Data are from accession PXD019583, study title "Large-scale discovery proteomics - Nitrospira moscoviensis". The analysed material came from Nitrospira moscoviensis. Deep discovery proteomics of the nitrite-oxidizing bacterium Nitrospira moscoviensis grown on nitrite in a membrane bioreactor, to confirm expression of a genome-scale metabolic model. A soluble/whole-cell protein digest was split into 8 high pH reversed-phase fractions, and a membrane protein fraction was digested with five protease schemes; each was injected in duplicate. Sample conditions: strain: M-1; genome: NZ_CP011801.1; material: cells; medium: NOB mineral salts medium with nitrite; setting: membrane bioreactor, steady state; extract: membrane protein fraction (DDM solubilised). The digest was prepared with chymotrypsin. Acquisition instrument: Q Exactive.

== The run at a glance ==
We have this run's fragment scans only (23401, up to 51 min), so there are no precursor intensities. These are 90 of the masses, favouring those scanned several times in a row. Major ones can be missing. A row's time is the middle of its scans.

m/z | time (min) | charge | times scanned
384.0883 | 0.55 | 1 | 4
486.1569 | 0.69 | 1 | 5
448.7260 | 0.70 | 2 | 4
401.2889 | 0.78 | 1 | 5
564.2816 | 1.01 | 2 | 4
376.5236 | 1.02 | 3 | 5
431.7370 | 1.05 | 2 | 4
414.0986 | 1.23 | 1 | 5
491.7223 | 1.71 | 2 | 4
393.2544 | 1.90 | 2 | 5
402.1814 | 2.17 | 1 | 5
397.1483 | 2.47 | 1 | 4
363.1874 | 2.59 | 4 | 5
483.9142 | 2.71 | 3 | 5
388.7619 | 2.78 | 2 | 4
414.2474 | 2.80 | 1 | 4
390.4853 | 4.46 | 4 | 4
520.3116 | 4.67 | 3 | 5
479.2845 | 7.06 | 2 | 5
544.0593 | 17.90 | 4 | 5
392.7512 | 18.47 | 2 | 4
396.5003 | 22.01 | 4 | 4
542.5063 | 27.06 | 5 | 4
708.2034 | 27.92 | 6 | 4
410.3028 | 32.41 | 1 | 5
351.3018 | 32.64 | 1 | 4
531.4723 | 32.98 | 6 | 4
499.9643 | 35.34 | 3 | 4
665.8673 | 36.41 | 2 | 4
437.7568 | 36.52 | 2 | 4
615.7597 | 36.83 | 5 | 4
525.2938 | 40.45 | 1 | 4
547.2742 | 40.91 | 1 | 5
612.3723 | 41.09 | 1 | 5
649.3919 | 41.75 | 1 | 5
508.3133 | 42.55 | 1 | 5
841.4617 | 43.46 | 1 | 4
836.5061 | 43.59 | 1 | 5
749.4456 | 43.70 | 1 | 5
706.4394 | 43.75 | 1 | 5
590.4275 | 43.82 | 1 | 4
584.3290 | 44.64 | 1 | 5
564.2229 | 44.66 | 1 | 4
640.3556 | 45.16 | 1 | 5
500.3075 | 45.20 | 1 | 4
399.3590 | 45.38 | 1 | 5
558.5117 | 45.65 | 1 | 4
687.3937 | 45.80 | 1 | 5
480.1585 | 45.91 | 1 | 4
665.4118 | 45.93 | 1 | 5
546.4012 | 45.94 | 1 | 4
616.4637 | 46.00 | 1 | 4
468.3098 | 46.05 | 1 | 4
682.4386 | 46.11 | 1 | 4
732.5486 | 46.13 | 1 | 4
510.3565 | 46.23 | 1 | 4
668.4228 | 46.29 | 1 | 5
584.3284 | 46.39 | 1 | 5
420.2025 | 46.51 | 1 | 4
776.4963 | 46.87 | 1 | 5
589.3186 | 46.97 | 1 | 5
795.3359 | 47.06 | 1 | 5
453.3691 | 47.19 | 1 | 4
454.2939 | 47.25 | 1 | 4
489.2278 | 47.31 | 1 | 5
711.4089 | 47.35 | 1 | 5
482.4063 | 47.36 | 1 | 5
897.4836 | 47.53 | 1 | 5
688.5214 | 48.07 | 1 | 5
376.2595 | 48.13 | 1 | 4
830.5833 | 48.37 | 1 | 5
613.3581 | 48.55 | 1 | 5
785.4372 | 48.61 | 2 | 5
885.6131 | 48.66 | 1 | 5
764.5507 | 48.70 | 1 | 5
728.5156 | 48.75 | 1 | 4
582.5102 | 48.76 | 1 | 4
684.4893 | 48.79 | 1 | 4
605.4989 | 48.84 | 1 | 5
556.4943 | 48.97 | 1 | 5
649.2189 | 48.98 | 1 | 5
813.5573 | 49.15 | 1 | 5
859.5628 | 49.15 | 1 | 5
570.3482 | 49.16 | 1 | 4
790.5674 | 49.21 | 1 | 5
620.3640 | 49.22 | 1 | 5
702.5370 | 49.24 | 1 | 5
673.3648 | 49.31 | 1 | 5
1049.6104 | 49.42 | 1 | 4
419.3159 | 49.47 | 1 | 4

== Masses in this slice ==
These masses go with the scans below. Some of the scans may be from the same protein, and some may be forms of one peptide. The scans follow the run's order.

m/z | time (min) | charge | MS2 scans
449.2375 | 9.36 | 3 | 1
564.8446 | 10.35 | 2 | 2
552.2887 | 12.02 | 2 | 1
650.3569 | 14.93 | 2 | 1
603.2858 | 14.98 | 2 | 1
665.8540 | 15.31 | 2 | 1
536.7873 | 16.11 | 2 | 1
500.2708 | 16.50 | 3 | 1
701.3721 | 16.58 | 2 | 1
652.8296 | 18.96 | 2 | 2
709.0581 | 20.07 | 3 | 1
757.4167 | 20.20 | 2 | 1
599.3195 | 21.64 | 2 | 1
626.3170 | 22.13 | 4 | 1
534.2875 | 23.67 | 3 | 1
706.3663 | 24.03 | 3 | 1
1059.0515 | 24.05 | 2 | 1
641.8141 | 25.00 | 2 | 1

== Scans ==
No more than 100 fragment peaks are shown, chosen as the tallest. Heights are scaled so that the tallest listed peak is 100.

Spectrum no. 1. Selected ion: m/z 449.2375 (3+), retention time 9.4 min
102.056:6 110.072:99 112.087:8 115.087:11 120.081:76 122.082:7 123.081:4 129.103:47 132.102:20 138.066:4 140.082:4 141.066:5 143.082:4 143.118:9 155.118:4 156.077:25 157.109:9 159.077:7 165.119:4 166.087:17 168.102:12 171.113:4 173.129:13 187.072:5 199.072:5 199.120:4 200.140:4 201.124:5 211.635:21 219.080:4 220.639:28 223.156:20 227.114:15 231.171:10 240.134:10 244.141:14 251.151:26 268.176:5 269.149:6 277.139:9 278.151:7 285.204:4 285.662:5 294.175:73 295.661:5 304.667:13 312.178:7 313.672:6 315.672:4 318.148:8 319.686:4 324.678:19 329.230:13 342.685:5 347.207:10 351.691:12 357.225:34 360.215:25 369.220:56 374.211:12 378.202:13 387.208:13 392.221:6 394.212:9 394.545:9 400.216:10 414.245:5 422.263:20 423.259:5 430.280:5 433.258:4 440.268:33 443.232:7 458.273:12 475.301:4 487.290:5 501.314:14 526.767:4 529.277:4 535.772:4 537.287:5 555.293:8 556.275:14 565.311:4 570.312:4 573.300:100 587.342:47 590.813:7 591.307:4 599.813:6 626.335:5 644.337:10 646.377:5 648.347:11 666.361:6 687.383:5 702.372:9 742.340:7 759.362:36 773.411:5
Identified fragments: 110.072 [immonium H] | 112.087 [immonium R-17] | 120.081 [immonium F] | 159.077 [int. DA-28] | 166.087 [y1] | 173.129 [int. SL-28] | 187.072 [int. DA] | 201.124 [int. SL] | 227.114 [b2-17] | 244.141 [b2] | 278.151 [b5-18^2+] | 285.204 [int. RK] | 285.662 [y4-17^2+] | 294.175 [y4^2+] | 329.230 [a3] | 342.685 [y5-18^2+] | 351.691 [y5^2+] | 357.225 [b3] | 378.202 [y6-18^2+] | 387.208 [y6^2+] | 422.263 [int. HRK] | 430.280 [a4] | 433.258 [y3-17] | 443.232 [p-18^3+] | 458.273 [b4] | 526.767 [b9^2+] | 537.287 [int. DHRK] | 555.293 [b5-18] | 556.275 [b5-17] | 570.312 [y4-17] | 573.300 [b5] | 587.342 [y4] | 590.813 [b10^2+] | 644.337 [b6] | 702.372 [y5] | 742.340 [b7-17] | 759.362 [b7] | 773.411 [y6]
Peptide matches:
#1 RSLTDADHRKF (99%)

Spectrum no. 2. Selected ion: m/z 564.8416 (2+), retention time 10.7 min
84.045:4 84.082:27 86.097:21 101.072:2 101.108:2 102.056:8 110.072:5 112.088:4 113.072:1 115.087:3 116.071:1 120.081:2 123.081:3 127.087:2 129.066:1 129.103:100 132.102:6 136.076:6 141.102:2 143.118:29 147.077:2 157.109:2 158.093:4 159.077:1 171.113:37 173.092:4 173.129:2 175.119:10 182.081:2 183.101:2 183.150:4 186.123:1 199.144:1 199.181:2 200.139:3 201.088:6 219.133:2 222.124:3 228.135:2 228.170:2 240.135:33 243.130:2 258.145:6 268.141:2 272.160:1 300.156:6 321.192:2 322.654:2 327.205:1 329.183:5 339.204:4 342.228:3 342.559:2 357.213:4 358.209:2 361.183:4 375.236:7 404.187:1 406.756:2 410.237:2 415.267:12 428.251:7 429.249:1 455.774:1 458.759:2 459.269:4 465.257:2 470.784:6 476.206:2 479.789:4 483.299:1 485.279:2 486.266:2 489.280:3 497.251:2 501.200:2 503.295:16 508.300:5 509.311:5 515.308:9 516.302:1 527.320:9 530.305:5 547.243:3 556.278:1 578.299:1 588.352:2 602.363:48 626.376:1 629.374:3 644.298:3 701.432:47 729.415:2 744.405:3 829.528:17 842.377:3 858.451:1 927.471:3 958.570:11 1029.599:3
Identified fragments: 84.045 [immonium E-18] | 84.082 [immonium K-17] | 86.097 [immonium L/I] | 101.072 [immonium Q] | 101.108 [immonium K] | 102.056 [immonium E] | 112.088 [immonium R-17] | 132.102 [y1] | 143.118 [a2] | 171.113 [b2] | 173.092 [int. AE-28] | 199.144 [int. VV] | 200.139 [int. VQ-28] | 201.088 [int. AE] | 219.133 [y2] | 228.135 [int. VQ] | 228.170 [int. KV] | 240.135 [int. EK-18] | 258.145 [int. EK] | 272.160 [a3] | 300.156 [b3] | 327.205 [int. VVQ] | 329.183 [int. AEK] | 339.204 [int. EKV-18] | 357.213 [int. EKV] | 358.209 [y3-17] | 375.236 [y3] | 406.756 [y7-17^2+] | 410.237 [b4-18] | 415.267 [y7^2+] | 428.251 [b4] | 455.774 [b8^2+] | 470.784 [y8-18^2+] | 479.789 [y8^2+] | 485.279 [y4-18] | 486.266 [y4-17] | 503.295 [y4] | 509.311 [b5-18] | 515.308 [y9^2+] | 527.320 [b5] | 602.363 [y5] | 701.432 [y6] | 829.528 [y7] | 958.570 [y8] | 1029.599 [y9]
Peptide matches:
#1 VAEKVVQRSL (99%)

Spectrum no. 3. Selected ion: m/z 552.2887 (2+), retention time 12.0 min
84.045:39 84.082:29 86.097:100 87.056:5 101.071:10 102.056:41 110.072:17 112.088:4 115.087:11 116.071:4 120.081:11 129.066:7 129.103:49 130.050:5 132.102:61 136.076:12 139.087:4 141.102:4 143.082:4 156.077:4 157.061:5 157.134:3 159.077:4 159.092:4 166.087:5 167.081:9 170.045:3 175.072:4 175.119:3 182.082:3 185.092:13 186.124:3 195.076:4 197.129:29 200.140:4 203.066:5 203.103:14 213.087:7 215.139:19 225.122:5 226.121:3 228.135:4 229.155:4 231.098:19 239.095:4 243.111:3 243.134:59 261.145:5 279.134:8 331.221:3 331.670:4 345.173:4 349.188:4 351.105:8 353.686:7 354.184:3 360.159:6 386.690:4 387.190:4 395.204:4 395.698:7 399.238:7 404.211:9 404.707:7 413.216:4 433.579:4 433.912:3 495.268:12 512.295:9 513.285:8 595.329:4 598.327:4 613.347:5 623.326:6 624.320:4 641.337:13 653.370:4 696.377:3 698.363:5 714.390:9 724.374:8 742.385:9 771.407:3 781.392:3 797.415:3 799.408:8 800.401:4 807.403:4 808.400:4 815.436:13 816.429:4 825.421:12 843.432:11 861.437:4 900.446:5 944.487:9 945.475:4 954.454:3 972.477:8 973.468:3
Identified fragments: 84.045 [immonium E-18] | 86.097 [immonium L/I] | 87.056 [immonium N] | 101.071 [immonium Q] | 102.056 [a1] | 112.088 [immonium R-17] | 132.102 [y1] | 185.092 [int. TT-18] | 203.103 [int. TT] | 213.087 [int. TE-18] | 215.139 [a2] | 225.122 [b2-18] | 231.098 [int. TE] | 243.111 [int. NQ] | 243.134 [b2] | 261.145 [y2] | 399.238 [b3] | 413.216 [b7-18^2+] | 495.268 [b4-18] | 512.295 [int. IRNQ] | 613.347 [a5] | 623.326 [b5-18] | 641.337 [b5] | 714.390 [a6] | 724.374 [b6-18] | 742.385 [b6] | 815.436 [a7] | 825.421 [b7-18] | 843.432 [b7] | 861.437 [y7] | 944.487 [a8] | 972.477 [b8]
Peptide matches:
#1 EIRNQTTEL (99%)

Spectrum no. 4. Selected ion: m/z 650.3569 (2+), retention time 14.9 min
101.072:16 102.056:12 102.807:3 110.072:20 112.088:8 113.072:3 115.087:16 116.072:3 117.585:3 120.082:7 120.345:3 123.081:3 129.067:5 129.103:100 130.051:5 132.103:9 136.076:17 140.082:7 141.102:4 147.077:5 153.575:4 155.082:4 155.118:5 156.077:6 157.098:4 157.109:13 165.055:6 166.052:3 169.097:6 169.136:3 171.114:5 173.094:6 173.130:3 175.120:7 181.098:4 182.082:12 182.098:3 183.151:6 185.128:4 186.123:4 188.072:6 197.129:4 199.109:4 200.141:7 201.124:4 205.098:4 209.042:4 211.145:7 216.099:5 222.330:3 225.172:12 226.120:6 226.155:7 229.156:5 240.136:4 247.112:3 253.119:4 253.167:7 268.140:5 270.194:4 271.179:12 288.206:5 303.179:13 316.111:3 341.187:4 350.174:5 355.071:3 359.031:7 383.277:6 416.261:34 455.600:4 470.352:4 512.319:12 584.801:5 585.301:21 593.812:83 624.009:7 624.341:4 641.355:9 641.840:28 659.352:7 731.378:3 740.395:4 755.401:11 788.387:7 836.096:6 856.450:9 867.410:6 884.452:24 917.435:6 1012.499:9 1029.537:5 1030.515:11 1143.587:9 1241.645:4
Identified fragments: 101.072 [immonium Q] | 102.056 [immonium E] | 112.088 [immonium R-17] | 132.103 [y1] | 253.167 [b2-17] | 270.194 [b2] | 271.179 [y2-17] | 288.206 [y2] | 383.277 [b3] | 416.261 [y3] | 512.319 [b4] | 584.801 [b9^2+] | 624.341 [b5-17] | 641.355 [b5] | 641.840 [p-17^2+] | 659.352 [y5] | 755.401 [b6] | 788.387 [y6] | 856.450 [a7] | 867.410 [b7-17] | 884.452 [b7] | 917.435 [y7] | 1012.499 [b8] | 1030.515 [y8] | 1143.587 [y9]
Peptide matches:
#1 RLLEENEQRL (99%)

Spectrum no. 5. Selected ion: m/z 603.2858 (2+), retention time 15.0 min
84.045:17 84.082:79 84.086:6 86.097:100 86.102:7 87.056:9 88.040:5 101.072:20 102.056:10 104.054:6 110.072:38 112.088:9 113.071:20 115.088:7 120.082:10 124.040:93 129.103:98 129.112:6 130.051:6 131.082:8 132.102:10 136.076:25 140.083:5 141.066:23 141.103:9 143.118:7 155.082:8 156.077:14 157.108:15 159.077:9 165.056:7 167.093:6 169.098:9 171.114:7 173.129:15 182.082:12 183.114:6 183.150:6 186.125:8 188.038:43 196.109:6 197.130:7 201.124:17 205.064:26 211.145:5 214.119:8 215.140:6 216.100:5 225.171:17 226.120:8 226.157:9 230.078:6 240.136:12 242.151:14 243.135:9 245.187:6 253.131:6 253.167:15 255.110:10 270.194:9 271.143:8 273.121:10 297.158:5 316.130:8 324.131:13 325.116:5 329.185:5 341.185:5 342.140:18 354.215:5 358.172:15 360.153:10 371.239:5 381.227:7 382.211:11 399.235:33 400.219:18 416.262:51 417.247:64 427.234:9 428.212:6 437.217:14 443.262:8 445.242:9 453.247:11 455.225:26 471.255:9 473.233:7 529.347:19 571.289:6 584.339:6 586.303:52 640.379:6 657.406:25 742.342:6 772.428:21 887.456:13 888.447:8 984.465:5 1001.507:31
Identified fragments: 84.045 [immonium Q-17] | 86.097 [immonium L/I] | 87.056 [immonium N] | 88.040 [immonium D] | 101.072 [immonium Q] | 104.054 [immonium M] | 112.088 [immonium R-17] | 132.102 [y1] | 141.066 [b2-64] | 205.064 [b2] | 242.151 [y2-18] | 243.135 [y2-17] | 255.110 [b3-64] | 399.235 [y3-17] | 416.262 [y3] | 529.347 [y4] | 640.379 [y5-17] | 657.406 [y5] | 772.428 [y6] | 887.456 [y7] | 1001.507 [y8]
Peptide matches:
#1 GM(ox)NDDQIRQL (99%)

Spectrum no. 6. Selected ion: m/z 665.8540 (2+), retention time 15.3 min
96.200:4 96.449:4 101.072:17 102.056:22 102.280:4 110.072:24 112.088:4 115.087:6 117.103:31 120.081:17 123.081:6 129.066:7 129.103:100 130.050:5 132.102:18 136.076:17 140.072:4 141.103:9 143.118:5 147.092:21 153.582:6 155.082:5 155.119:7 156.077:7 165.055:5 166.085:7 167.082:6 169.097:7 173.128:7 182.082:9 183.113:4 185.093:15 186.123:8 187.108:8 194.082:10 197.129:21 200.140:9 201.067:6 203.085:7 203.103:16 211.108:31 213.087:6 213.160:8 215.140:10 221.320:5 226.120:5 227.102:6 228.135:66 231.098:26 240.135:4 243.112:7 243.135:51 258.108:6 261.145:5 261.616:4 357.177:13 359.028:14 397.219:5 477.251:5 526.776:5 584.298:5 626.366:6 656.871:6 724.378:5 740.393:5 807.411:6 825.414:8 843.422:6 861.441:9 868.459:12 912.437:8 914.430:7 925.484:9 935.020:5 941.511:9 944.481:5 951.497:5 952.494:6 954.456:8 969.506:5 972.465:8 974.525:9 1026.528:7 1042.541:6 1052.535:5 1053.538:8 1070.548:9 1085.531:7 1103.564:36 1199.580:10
Compared with scan 3, the neutral mass is about 227.13 Da heavier. The peaks in common include that scan's y1, y2 and y7. Moved by the same mass: scan 3's b3 to 626.366 (b5 here), b5 to 868.459 (b7 here), b6 to 969.506 (b8 here), b7 to 1070.548 (b9 here).
Identified fragments: 101.072 [immonium Q] | 102.056 [immonium E] | 112.088 [immonium R-17] | 132.102 [y1] | 200.140 [a2] | 211.108 [b2-17] | 228.135 [b2] | 243.135 [y2-18] | 261.145 [y2] | 357.177 [b3] | 526.776 [b9-18^2+] | 626.366 [b5] | 740.393 [b6] | 843.422 [y7-18] | 861.441 [y7] | 868.459 [b7] | 941.511 [a8] | 951.497 [b8-18] | 952.494 [b8-17] | 969.506 [b8] | 974.525 [y8] | 1052.535 [b9-18] | 1053.538 [b9-17] | 1070.548 [b9] | 1103.564 [y9] | 1199.580 [b10]
Peptide matches:
#1 VQEIRNQTTEL (99%)

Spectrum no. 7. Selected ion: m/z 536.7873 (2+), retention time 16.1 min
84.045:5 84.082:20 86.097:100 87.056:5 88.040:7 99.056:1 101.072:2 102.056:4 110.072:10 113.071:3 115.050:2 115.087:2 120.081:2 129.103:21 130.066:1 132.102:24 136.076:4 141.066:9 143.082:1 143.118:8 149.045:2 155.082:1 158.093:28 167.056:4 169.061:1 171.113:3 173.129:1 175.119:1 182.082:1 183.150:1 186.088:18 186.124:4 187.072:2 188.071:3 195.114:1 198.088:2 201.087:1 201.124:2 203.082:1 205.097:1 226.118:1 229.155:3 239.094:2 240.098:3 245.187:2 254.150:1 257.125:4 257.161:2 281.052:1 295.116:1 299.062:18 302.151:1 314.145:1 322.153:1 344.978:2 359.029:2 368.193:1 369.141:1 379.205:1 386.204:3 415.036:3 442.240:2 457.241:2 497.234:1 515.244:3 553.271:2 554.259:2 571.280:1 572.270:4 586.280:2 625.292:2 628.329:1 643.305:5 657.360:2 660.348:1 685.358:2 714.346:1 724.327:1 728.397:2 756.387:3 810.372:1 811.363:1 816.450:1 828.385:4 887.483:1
Identified fragments: 84.045 [immonium E-18] | 84.082 [immonium K-17] | 86.097 [immonium L/I] | 87.056 [a1] | 102.056 [immonium E] | 115.087 [int. AA-28] | 132.102 [y1] | 143.082 [int. AA] | 143.118 [int. GI-28] | 158.093 [a2] | 169.061 [b2-17] | 171.113 [int. GI] | 186.088 [b2] | 186.124 [int. GK] | 187.072 [int. EG] | 201.087 [int. EA] | 240.098 [b3-17] | 245.187 [y2] | 257.125 [b3] | 257.161 [int. AGK] | 314.145 [b4] | 386.204 [int. AGKE] | 442.240 [b5] | 553.271 [b6-18] | 554.259 [b6-17] | 571.280 [b6] | 625.292 [b7-17] | 810.372 [b9-18] | 811.363 [b9-17] | 816.450 [y8] | 828.385 [b9] | 887.483 [y9]
Peptide matches:
#1 NAAGKEAEGIL (99%)

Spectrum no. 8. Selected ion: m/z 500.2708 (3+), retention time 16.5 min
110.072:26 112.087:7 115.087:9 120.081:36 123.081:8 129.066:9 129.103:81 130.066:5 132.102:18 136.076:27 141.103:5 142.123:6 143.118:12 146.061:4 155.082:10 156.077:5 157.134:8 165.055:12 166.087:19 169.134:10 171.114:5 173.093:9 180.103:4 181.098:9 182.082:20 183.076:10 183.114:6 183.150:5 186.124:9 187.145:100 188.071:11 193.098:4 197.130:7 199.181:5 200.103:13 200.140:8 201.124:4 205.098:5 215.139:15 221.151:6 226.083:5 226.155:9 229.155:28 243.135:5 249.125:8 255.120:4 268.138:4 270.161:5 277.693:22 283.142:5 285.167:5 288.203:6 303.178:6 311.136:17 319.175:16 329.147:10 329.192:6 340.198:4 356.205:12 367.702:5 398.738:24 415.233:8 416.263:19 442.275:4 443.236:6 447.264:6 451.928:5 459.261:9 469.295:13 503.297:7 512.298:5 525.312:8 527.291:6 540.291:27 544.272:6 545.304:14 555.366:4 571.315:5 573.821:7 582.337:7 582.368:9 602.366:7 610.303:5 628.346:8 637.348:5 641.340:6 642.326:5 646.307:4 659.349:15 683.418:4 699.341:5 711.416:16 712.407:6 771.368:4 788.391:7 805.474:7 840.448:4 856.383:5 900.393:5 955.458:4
Against scan 4, this peptide measures about 199.09 Da heavier. Shared peaks include scan 4's y1, y2, y3, y5 and y6. Moved by the same mass: scan 4's b2 to 469.295 (b4 here), b3 to 582.368 (b5 here), b4 to 711.416 (b6 here).
Identified fragments: 112.087 [immonium R-17] | 132.102 [y1] | 183.076 [b2-17] | 200.103 [b2] | 288.203 [y2] | 356.205 [b3] | 416.263 [y3] | 469.295 [b4] | 527.291 [y4-18] | 545.304 [y4] | 582.368 [b5] | 641.340 [y5-18] | 642.326 [y5-17] | 659.349 [y5] | 683.418 [a6] | 711.416 [b6] | 771.368 [y6-17] | 788.391 [y6]
Peptide matches:
#1 AQRLLEENEQRL (99%)

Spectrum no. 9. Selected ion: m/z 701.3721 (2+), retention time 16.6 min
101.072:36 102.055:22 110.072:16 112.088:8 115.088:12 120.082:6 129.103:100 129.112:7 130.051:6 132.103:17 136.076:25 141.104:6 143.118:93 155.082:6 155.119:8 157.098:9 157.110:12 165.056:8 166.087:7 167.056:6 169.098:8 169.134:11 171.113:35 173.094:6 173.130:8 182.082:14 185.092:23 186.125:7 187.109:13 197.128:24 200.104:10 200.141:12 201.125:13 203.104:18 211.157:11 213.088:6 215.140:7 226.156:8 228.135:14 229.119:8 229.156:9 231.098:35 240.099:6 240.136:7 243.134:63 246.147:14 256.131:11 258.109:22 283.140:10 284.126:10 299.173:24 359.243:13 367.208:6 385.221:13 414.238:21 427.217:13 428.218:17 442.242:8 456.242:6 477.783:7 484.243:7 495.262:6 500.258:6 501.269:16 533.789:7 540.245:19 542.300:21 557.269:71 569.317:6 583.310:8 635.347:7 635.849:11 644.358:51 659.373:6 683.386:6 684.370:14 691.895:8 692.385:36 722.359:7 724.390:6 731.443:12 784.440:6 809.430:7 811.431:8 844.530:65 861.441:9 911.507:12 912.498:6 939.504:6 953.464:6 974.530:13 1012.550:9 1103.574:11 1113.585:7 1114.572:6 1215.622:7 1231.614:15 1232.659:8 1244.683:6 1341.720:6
Against scan 6, the neutral mass is about 71.04 Da heavier. Shared peaks include scan 6's y1, y7, y8 and y9. Moved by the same mass: that scan's b2 to 299.173 (b3 here), b3 to 428.218 (b4 here), b6 to 811.431 (b7 here), b7 to 939.504 (b8 here).
Identified fragments: 101.072 [immonium Q] | 102.055 [immonium E] | 112.088 [immonium R-17] | 132.103 [y1] | 143.118 [a2] | 171.113 [b2] | 243.134 [y2-18] | 299.173 [b3] | 428.218 [b4] | 500.258 [int. RNQT] | 811.431 [b7] | 861.441 [y7] | 911.507 [a8] | 939.504 [b8] | 974.530 [y8] | 1103.574 [y9] | 1231.614 [y10]
Peptide matches:
#1 AVQEIRNQTTEL (99%)

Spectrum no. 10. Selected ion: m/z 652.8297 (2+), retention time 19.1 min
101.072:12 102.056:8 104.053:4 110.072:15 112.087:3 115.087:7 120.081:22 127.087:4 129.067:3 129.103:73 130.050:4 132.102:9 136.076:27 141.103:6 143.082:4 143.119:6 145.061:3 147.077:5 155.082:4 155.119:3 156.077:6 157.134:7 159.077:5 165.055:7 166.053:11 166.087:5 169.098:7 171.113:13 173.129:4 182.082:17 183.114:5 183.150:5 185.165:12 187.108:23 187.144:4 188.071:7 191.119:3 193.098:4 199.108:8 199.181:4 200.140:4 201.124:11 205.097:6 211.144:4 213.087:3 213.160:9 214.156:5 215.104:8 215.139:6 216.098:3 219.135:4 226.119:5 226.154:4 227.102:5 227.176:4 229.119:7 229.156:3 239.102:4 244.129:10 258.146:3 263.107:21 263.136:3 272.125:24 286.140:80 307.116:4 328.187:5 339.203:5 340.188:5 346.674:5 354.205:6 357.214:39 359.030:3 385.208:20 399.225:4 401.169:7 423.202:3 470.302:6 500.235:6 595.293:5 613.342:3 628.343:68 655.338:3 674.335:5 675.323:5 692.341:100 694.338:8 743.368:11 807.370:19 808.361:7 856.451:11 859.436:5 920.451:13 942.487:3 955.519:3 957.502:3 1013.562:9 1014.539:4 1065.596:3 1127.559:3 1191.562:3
Identified fragments: 102.056 [y1-64] | 104.053 [immonium M] | 112.087 [immonium R-17] | 143.119 [a2] | 166.053 [y1] | 171.113 [b2] | 258.146 [a3] | 272.125 [int. GDV] | 286.140 [b3] | 328.187 [int. DVL] | 346.674 [y6^2+] | 357.214 [a4] | 385.208 [b4] | 423.202 [y3] | 595.293 [y5] | 628.343 [y6-64] | 674.335 [y6-18] | 692.341 [y6] | 743.368 [y7-64] | 807.370 [y7] | 856.451 [y8-64] | 920.451 [y8] | 955.519 [y9-64] | 1191.562 [y11]
Peptide matches:
#1 IGDVLDPATRTM(ox) (99%)

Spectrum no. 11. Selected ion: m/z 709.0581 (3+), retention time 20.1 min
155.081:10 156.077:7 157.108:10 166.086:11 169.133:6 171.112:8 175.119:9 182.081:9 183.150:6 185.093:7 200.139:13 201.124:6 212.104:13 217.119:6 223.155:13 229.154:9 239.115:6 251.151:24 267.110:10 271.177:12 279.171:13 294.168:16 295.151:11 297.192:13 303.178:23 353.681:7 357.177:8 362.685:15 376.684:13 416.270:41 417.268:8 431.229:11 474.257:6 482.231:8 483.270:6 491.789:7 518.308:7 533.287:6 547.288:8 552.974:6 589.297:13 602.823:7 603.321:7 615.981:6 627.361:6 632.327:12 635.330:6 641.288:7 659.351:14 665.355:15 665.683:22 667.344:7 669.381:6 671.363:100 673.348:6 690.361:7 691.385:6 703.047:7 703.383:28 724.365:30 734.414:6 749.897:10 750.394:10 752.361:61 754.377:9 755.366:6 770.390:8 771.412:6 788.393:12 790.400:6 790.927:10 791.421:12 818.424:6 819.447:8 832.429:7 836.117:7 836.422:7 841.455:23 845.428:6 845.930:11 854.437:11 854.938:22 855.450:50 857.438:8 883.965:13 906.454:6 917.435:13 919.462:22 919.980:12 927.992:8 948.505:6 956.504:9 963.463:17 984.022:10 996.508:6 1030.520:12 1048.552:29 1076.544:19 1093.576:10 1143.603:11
Compared with scan 8, the neutral mass is about 626.36 Da heavier. Shared peaks include scan 8's y3, y5 and y6.
Identified fragments: 271.177 [y2-17] | 416.270 [y3] | 483.270 [b9-17^2+] | 491.789 [b9^2+] | 627.361 [b6] | 659.351 [y5] | 669.381 [b12^2+] | 703.047 [p-18^3+] | 703.383 [p-17^3+] | 749.897 [y12^2+] | 750.394 [y12^2+ isotope] | 770.390 [y6-18] | 788.393 [y6] | 790.927 [b14^2+] | 819.447 [y13-17^2+] | 855.450 [b15^2+] | 883.965 [y14-17^2+] | 917.435 [y7] | 919.462 [b16^2+] | 956.504 [y15^2+] | 1030.520 [y8] | 1143.603 [y9]
Peptide matches:
#1 AAAKERAQRLLEENEQRL (99%)

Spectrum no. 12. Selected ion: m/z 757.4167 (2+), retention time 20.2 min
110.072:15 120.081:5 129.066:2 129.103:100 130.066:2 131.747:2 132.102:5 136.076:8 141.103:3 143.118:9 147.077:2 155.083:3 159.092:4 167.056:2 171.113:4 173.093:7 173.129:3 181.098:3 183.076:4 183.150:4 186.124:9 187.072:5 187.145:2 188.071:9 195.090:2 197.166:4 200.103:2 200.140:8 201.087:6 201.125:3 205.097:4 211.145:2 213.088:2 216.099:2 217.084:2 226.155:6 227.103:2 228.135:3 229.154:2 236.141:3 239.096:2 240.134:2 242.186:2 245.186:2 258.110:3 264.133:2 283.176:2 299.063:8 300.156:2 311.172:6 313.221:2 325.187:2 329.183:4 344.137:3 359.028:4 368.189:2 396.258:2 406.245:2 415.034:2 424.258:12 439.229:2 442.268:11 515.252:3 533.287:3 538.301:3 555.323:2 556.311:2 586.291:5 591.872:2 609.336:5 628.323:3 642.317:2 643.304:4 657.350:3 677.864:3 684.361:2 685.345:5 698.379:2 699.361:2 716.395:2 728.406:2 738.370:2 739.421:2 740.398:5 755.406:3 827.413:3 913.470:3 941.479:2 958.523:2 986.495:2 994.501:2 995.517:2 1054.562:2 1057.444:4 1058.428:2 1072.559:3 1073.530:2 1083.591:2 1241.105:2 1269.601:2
Compared with scan 7, the neutral mass is about 441.26 Da heavier. Recurring here: scan 7's y1 and y2. Shifted by that mass: that scan's b3 to 698.379 (b7 here), b4 to 755.406 (b8 here).
Identified fragments: 132.102 [y1] | 173.093 [a2] | 183.076 [b2-18] | 200.103 [int. AAG] | 201.087 [b2] | 245.186 [y2] | 258.110 [int. AEG] | 300.156 [int. EGI] | 311.172 [b3-18] | 329.183 [b3] | 424.258 [b4-18] | 442.268 [b4] | 533.287 [b11-18^2+] | 538.301 [b5-18] | 556.311 [b5] | 609.336 [b6-18] | 698.379 [b7] | 755.406 [b8] | 958.523 [y10] | 995.517 [b10-17] | 1054.562 [y11-18] | 1072.559 [y11] | 1083.591 [b11]
Peptide matches:
#1 EAKLNAAGKEAEGIL (99%)

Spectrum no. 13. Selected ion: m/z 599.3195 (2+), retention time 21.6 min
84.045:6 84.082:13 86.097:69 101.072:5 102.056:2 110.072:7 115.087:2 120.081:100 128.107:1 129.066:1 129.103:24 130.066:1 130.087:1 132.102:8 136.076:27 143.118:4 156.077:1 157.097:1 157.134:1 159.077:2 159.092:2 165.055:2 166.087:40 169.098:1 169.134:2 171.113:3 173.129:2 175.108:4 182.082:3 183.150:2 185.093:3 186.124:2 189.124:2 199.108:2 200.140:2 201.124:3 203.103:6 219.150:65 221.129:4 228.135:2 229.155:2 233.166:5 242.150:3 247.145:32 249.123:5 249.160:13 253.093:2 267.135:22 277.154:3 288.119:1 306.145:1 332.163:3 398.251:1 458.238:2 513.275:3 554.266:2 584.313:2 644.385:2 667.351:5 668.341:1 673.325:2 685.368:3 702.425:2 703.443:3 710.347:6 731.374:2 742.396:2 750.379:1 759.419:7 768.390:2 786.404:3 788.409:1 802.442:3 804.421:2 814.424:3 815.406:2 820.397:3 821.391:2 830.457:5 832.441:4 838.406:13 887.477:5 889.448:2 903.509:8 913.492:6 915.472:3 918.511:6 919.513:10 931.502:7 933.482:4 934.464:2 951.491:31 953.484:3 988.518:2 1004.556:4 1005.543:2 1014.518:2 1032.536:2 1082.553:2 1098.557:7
Identified fragments: 84.045 [immonium Q-17] | 86.097 [immonium L/I] | 101.072 [immonium Q] | 120.081 [immonium F] | 166.087 [y1] | 175.108 [int. TT-28] | 185.093 [int. TT-18] | 203.103 [int. TT] | 219.150 [a2] | 242.150 [int. IQ] | 247.145 [b2] | 249.123 [y2-18] | 267.135 [y2] | 288.119 [int. DAT] | 398.251 [int. IQR] | 513.275 [int. IQRD] | 644.385 [b5] | 710.347 [y6] | 742.396 [b6-17] | 759.419 [b6] | 820.397 [y7-18] | 821.391 [y7-17] | 830.457 [b7] | 838.406 [y7] | 903.509 [a8] | 913.492 [b8-18] | 931.502 [b8] | 933.482 [y8-18] | 934.464 [y8-17] | 951.491 [y8] | 1004.556 [a9] | 1032.536 [b9] | 1098.557 [y9]
Peptide matches:
#1 VFIQRDATTF (99%)

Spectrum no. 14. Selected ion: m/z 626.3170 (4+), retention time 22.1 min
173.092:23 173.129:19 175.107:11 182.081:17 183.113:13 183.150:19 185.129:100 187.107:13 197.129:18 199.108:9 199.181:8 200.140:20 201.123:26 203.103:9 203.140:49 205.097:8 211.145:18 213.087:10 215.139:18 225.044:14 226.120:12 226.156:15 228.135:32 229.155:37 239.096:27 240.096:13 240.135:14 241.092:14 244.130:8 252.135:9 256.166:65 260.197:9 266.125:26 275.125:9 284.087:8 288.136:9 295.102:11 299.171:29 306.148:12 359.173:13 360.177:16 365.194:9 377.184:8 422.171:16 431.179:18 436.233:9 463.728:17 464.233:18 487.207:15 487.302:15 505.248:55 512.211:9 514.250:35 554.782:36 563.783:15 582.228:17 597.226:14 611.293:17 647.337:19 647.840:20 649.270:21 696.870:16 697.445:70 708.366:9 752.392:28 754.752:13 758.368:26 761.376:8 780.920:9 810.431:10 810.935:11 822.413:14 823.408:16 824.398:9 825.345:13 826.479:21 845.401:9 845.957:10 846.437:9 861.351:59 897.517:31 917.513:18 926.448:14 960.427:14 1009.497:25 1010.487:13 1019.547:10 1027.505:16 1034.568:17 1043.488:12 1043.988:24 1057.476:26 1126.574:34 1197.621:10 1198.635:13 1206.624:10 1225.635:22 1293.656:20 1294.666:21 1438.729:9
Identified fragments: 175.107 [a2] | 203.103 [b2] | 203.140 [y2] | 306.148 [b5^2+] | 463.728 [b8^2+] | 464.233 [b8^2+ isotope] | 487.207 [int. PDHH] | 505.248 [b9-18^2+] | 514.250 [b9^2+] | 554.782 [b10-18^2+] | 563.783 [b10^2+] | 611.293 [b5] | 758.368 [b6] | 926.448 [b8] | 1009.497 [b9-18] | 1010.487 [b9-17] | 1027.505 [b9] | 1043.488 [b19^2+] | 1043.988 [b19^2+ isotope] | 1126.574 [b10] | 1225.635 [b11]
Peptide matches:
#1 TTHRDFPATVVPDHHSTADITAL (90%)
Likely interfering peptide: ALAVQVSGDHAEPIQRAL/3 at m/z 625.68, with 185.129 [b2] | 256.166 [b3] | 487.302 [y4] | 826.479 [y7] | 897.517 [y8] | 1206.624 [y11] | 1293.656 [y12]

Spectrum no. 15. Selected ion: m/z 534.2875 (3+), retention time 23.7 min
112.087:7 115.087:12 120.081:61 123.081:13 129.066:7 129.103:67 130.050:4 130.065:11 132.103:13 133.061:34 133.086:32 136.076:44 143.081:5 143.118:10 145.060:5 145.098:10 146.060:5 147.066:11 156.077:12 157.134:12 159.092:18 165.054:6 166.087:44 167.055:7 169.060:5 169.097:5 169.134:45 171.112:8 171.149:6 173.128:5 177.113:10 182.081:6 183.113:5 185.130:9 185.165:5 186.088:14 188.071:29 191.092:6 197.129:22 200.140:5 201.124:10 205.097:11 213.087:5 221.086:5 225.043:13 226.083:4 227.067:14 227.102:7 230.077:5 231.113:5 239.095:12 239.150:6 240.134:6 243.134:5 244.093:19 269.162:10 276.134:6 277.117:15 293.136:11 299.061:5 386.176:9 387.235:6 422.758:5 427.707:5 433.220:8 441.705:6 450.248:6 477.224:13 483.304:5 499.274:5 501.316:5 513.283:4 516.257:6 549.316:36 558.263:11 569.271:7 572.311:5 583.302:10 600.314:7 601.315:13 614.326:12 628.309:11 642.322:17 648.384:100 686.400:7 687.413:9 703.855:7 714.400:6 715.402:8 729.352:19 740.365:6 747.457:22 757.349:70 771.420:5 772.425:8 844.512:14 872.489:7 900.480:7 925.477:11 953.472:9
Identified fragments: 112.087 [immonium R-17] | 120.081 [immonium F] | 145.060 [a2] | 166.087 [y1] | 276.134 [y3-18] | 422.758 [y8^2+] | 427.707 [b8^2+] | 433.220 [y4-17] | 450.248 [y4] | 549.316 [y5] | 600.314 [a6] | 628.309 [b6] | 648.384 [y6] | 729.352 [a7] | 747.457 [y7] | 757.349 [b7] | 844.512 [y8] | 925.477 [a9] | 953.472 [b9]
Peptide matches:
#1 DGLREGEPVVVRGAF (99%)

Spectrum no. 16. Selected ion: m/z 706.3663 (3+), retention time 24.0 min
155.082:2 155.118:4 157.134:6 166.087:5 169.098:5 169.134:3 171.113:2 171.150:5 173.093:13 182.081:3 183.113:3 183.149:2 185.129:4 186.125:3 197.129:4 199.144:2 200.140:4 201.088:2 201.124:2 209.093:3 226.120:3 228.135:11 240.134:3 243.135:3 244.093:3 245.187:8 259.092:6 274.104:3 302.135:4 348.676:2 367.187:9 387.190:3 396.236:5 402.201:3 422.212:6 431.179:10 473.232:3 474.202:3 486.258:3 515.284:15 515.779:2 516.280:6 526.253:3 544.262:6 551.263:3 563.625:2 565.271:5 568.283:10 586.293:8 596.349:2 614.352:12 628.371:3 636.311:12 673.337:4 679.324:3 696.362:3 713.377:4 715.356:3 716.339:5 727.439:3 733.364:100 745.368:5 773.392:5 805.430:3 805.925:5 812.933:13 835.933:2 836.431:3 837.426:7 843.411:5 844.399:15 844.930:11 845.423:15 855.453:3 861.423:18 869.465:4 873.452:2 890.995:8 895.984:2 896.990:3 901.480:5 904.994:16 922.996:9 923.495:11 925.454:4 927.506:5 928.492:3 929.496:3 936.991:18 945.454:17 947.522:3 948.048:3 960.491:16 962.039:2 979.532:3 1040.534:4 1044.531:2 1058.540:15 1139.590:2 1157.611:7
Identified fragments: 155.082 [b2-18] | 166.087 [y1] | 169.098 [int. PA] | 171.150 [int. VV-28] | 173.093 [b2] | 199.144 [int. VV] | 200.140 [int. VQ-28] | 201.088 [int. AE] | 226.120 [int. QP] | 228.135 [int. VQ] | 240.134 [int. PAA] | 243.135 [int. EI] | 259.092 [int. EE] | 274.104 [int. TGD] | 302.135 [b3] | 367.187 [y7^2+] | 387.190 [int. TGDI] | 396.236 [int. PAAR] | 402.201 [int. KTGD] | 422.212 [y8-18^2+] | 431.179 [b4] | 473.232 [b9^2+] | 526.253 [b5-18] | 544.262 [b5] | 565.271 [y5] | 568.283 [int. PAARGD] | 636.311 [y6] | 715.356 [y7-18] | 716.339 [y7-17] | 733.364 [y7] | 843.411 [y8-18] | 844.399 [y8-17] | 861.423 [y8] | 945.454 [b9] | 960.491 [y9] | 1040.534 [b10-18] | 1058.540 [b10] | 1139.590 [b11-18] | 1157.611 [b11]
Peptide matches:
#1 TAEEIKTGDIVVQPAARGDF (99%)

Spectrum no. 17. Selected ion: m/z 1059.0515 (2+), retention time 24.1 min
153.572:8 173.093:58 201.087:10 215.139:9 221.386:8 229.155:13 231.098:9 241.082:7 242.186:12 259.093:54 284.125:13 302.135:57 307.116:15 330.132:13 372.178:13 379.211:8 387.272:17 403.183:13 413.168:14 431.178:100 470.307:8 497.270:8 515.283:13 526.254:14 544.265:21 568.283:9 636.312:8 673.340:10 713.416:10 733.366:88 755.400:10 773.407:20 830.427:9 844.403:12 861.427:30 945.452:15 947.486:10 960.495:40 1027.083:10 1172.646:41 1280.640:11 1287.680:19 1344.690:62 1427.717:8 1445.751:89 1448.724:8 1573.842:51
The same neutral mass as scan 16, in a different charge state and at about the same time. Recurring here: that scan's b3, b4, b5, b9, y6, y7, y8 and y9.
Identified fragments: 173.093 [b2] | 201.087 [int. AE] | 231.098 [int. EE-28] | 241.082 [int. EE-18] | 242.186 [int. IK] | 259.093 [int. EE] | 284.125 [b3-18] | 302.135 [b3] | 330.132 [int. AEE] | 372.178 [int. EEI] | 403.183 [a4] | 413.168 [b4-18] | 431.178 [b4] | 526.254 [b5-18] | 544.265 [b5] | 568.283 [int. PAARGD] | 636.312 [y6] | 733.366 [y7] | 755.400 [b7-18] | 773.407 [b7] | 830.427 [b8] | 844.403 [y8-17] | 861.427 [y8] | 945.452 [b9] | 960.495 [y9] | 1172.646 [y11] | 1287.680 [y12] | 1344.690 [y13] | 1427.717 [y14-18] | 1445.751 [y14] | 1573.842 [y15]
Peptide matches:
#1 TAEEIKTGDIVVQPAARGDF (99%)

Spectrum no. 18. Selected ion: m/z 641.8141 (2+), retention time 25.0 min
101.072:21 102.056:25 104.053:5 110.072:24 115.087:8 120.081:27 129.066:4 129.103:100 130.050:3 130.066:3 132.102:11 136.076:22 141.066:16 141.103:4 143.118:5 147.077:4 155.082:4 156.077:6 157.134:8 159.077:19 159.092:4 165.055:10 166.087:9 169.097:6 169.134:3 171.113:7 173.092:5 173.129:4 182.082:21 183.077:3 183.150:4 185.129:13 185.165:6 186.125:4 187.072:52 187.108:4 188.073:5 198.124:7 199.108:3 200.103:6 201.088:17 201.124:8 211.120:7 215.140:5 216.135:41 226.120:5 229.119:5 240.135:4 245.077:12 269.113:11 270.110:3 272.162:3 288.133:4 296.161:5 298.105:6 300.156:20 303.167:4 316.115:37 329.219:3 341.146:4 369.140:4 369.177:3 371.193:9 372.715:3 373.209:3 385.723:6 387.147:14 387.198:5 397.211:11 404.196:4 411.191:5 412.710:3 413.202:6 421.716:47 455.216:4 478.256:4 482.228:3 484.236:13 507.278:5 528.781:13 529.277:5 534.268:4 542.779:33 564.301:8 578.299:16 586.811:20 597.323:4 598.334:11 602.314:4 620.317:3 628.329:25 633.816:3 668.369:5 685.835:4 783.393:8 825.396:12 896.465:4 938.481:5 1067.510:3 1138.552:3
Identified fragments: 102.056 [immonium E] | 136.076 [immonium Y] | 159.077 [a2] | 182.082 [y1] | 187.072 [b2] | 188.073 [b2 isotope] | 269.113 [y2] | 272.162 [int. ALS] | 298.105 [b3-18] | 300.156 [int. ALD] | 303.167 [int. SKS] | 316.115 [b3] | 329.219 [int. LSK] | 369.140 [b4-18] | 371.193 [int. ALDA] | 387.147 [b4] | 397.211 [y3] | 482.228 [b5-18] | 484.236 [y4] | 597.323 [y5] | 668.369 [y6] | 783.393 [y7] | 896.465 [y8]
Peptide matches:
#1 ADEALDALSKSY (99%)

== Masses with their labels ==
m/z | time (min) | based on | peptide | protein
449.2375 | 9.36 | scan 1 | RSLTDADHRKF | atpF
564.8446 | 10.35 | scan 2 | VAEKVVQRSL | atpF
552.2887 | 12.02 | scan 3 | EIRNQTTEL | atpF
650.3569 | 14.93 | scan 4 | RLLEENEQRL | atpF
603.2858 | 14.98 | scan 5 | GM(ox)NDDQIRQL | Putative Heavy metal efflux system, membrane fusion protein (A0A0K2GDK0)
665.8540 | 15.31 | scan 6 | VQEIRNQTTEL | atpF
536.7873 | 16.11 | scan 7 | NAAGKEAEGIL | atpF
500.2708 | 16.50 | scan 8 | AQRLLEENEQRL | atpF
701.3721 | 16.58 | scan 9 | AVQEIRNQTTEL | atpF
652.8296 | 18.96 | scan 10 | IGDVLDPATRTM(ox) | Putative Heavy metal efflux system, membrane fusion protein (A0A0K2GDK0)
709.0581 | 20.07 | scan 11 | AAAKERAQRLLEENEQRL | atpF
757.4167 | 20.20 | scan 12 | EAKLNAAGKEAEGIL | atpF
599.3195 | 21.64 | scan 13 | VFIQRDATTF | Putative Heavy metal efflux system, membrane fusion protein (A0A0K2GDK0)
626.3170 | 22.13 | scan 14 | TTHRDFPATVVPDHHSTADITAL | Putative Heavy metal efflux system, membrane fusion protein (A0A0K2GDK0)
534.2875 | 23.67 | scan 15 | DGLREGEPVVVRGAF | Putative Heavy metal efflux system, membrane fusion protein (A0A0K2GDK0)
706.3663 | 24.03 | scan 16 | TAEEIKTGDIVVQPAARGDF | Putative Heavy metal efflux system, membrane fusion protein (A0A0K2GDK0)
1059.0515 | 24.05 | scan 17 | TAEEIKTGDIVVQPAARGDF | Putative Heavy metal efflux system, membrane fusion protein (A0A0K2GDK0)
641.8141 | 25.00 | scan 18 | ADEALDALSKSY | atpF

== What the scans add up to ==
- Scans 1, 2, 3, 4, 6, 7, 8, 9, 11, 12 and 18: 11 peptides of ATP synthase subunit b (atpF, A0A0K2GI75). These scans cover residues 68-100, 122-133 and 137-166 of its 168 residues.
- Scans 5, 10, 13, 14, 15, 16 and 17: 6 peptides of Putative Heavy metal efflux system, membrane fusion protein (NITMOv2_2615, A0A0K2GDK0). These scans cover residues 91-133, 226-235, 330-341, 389-398 and 417-431 of its 442 residues.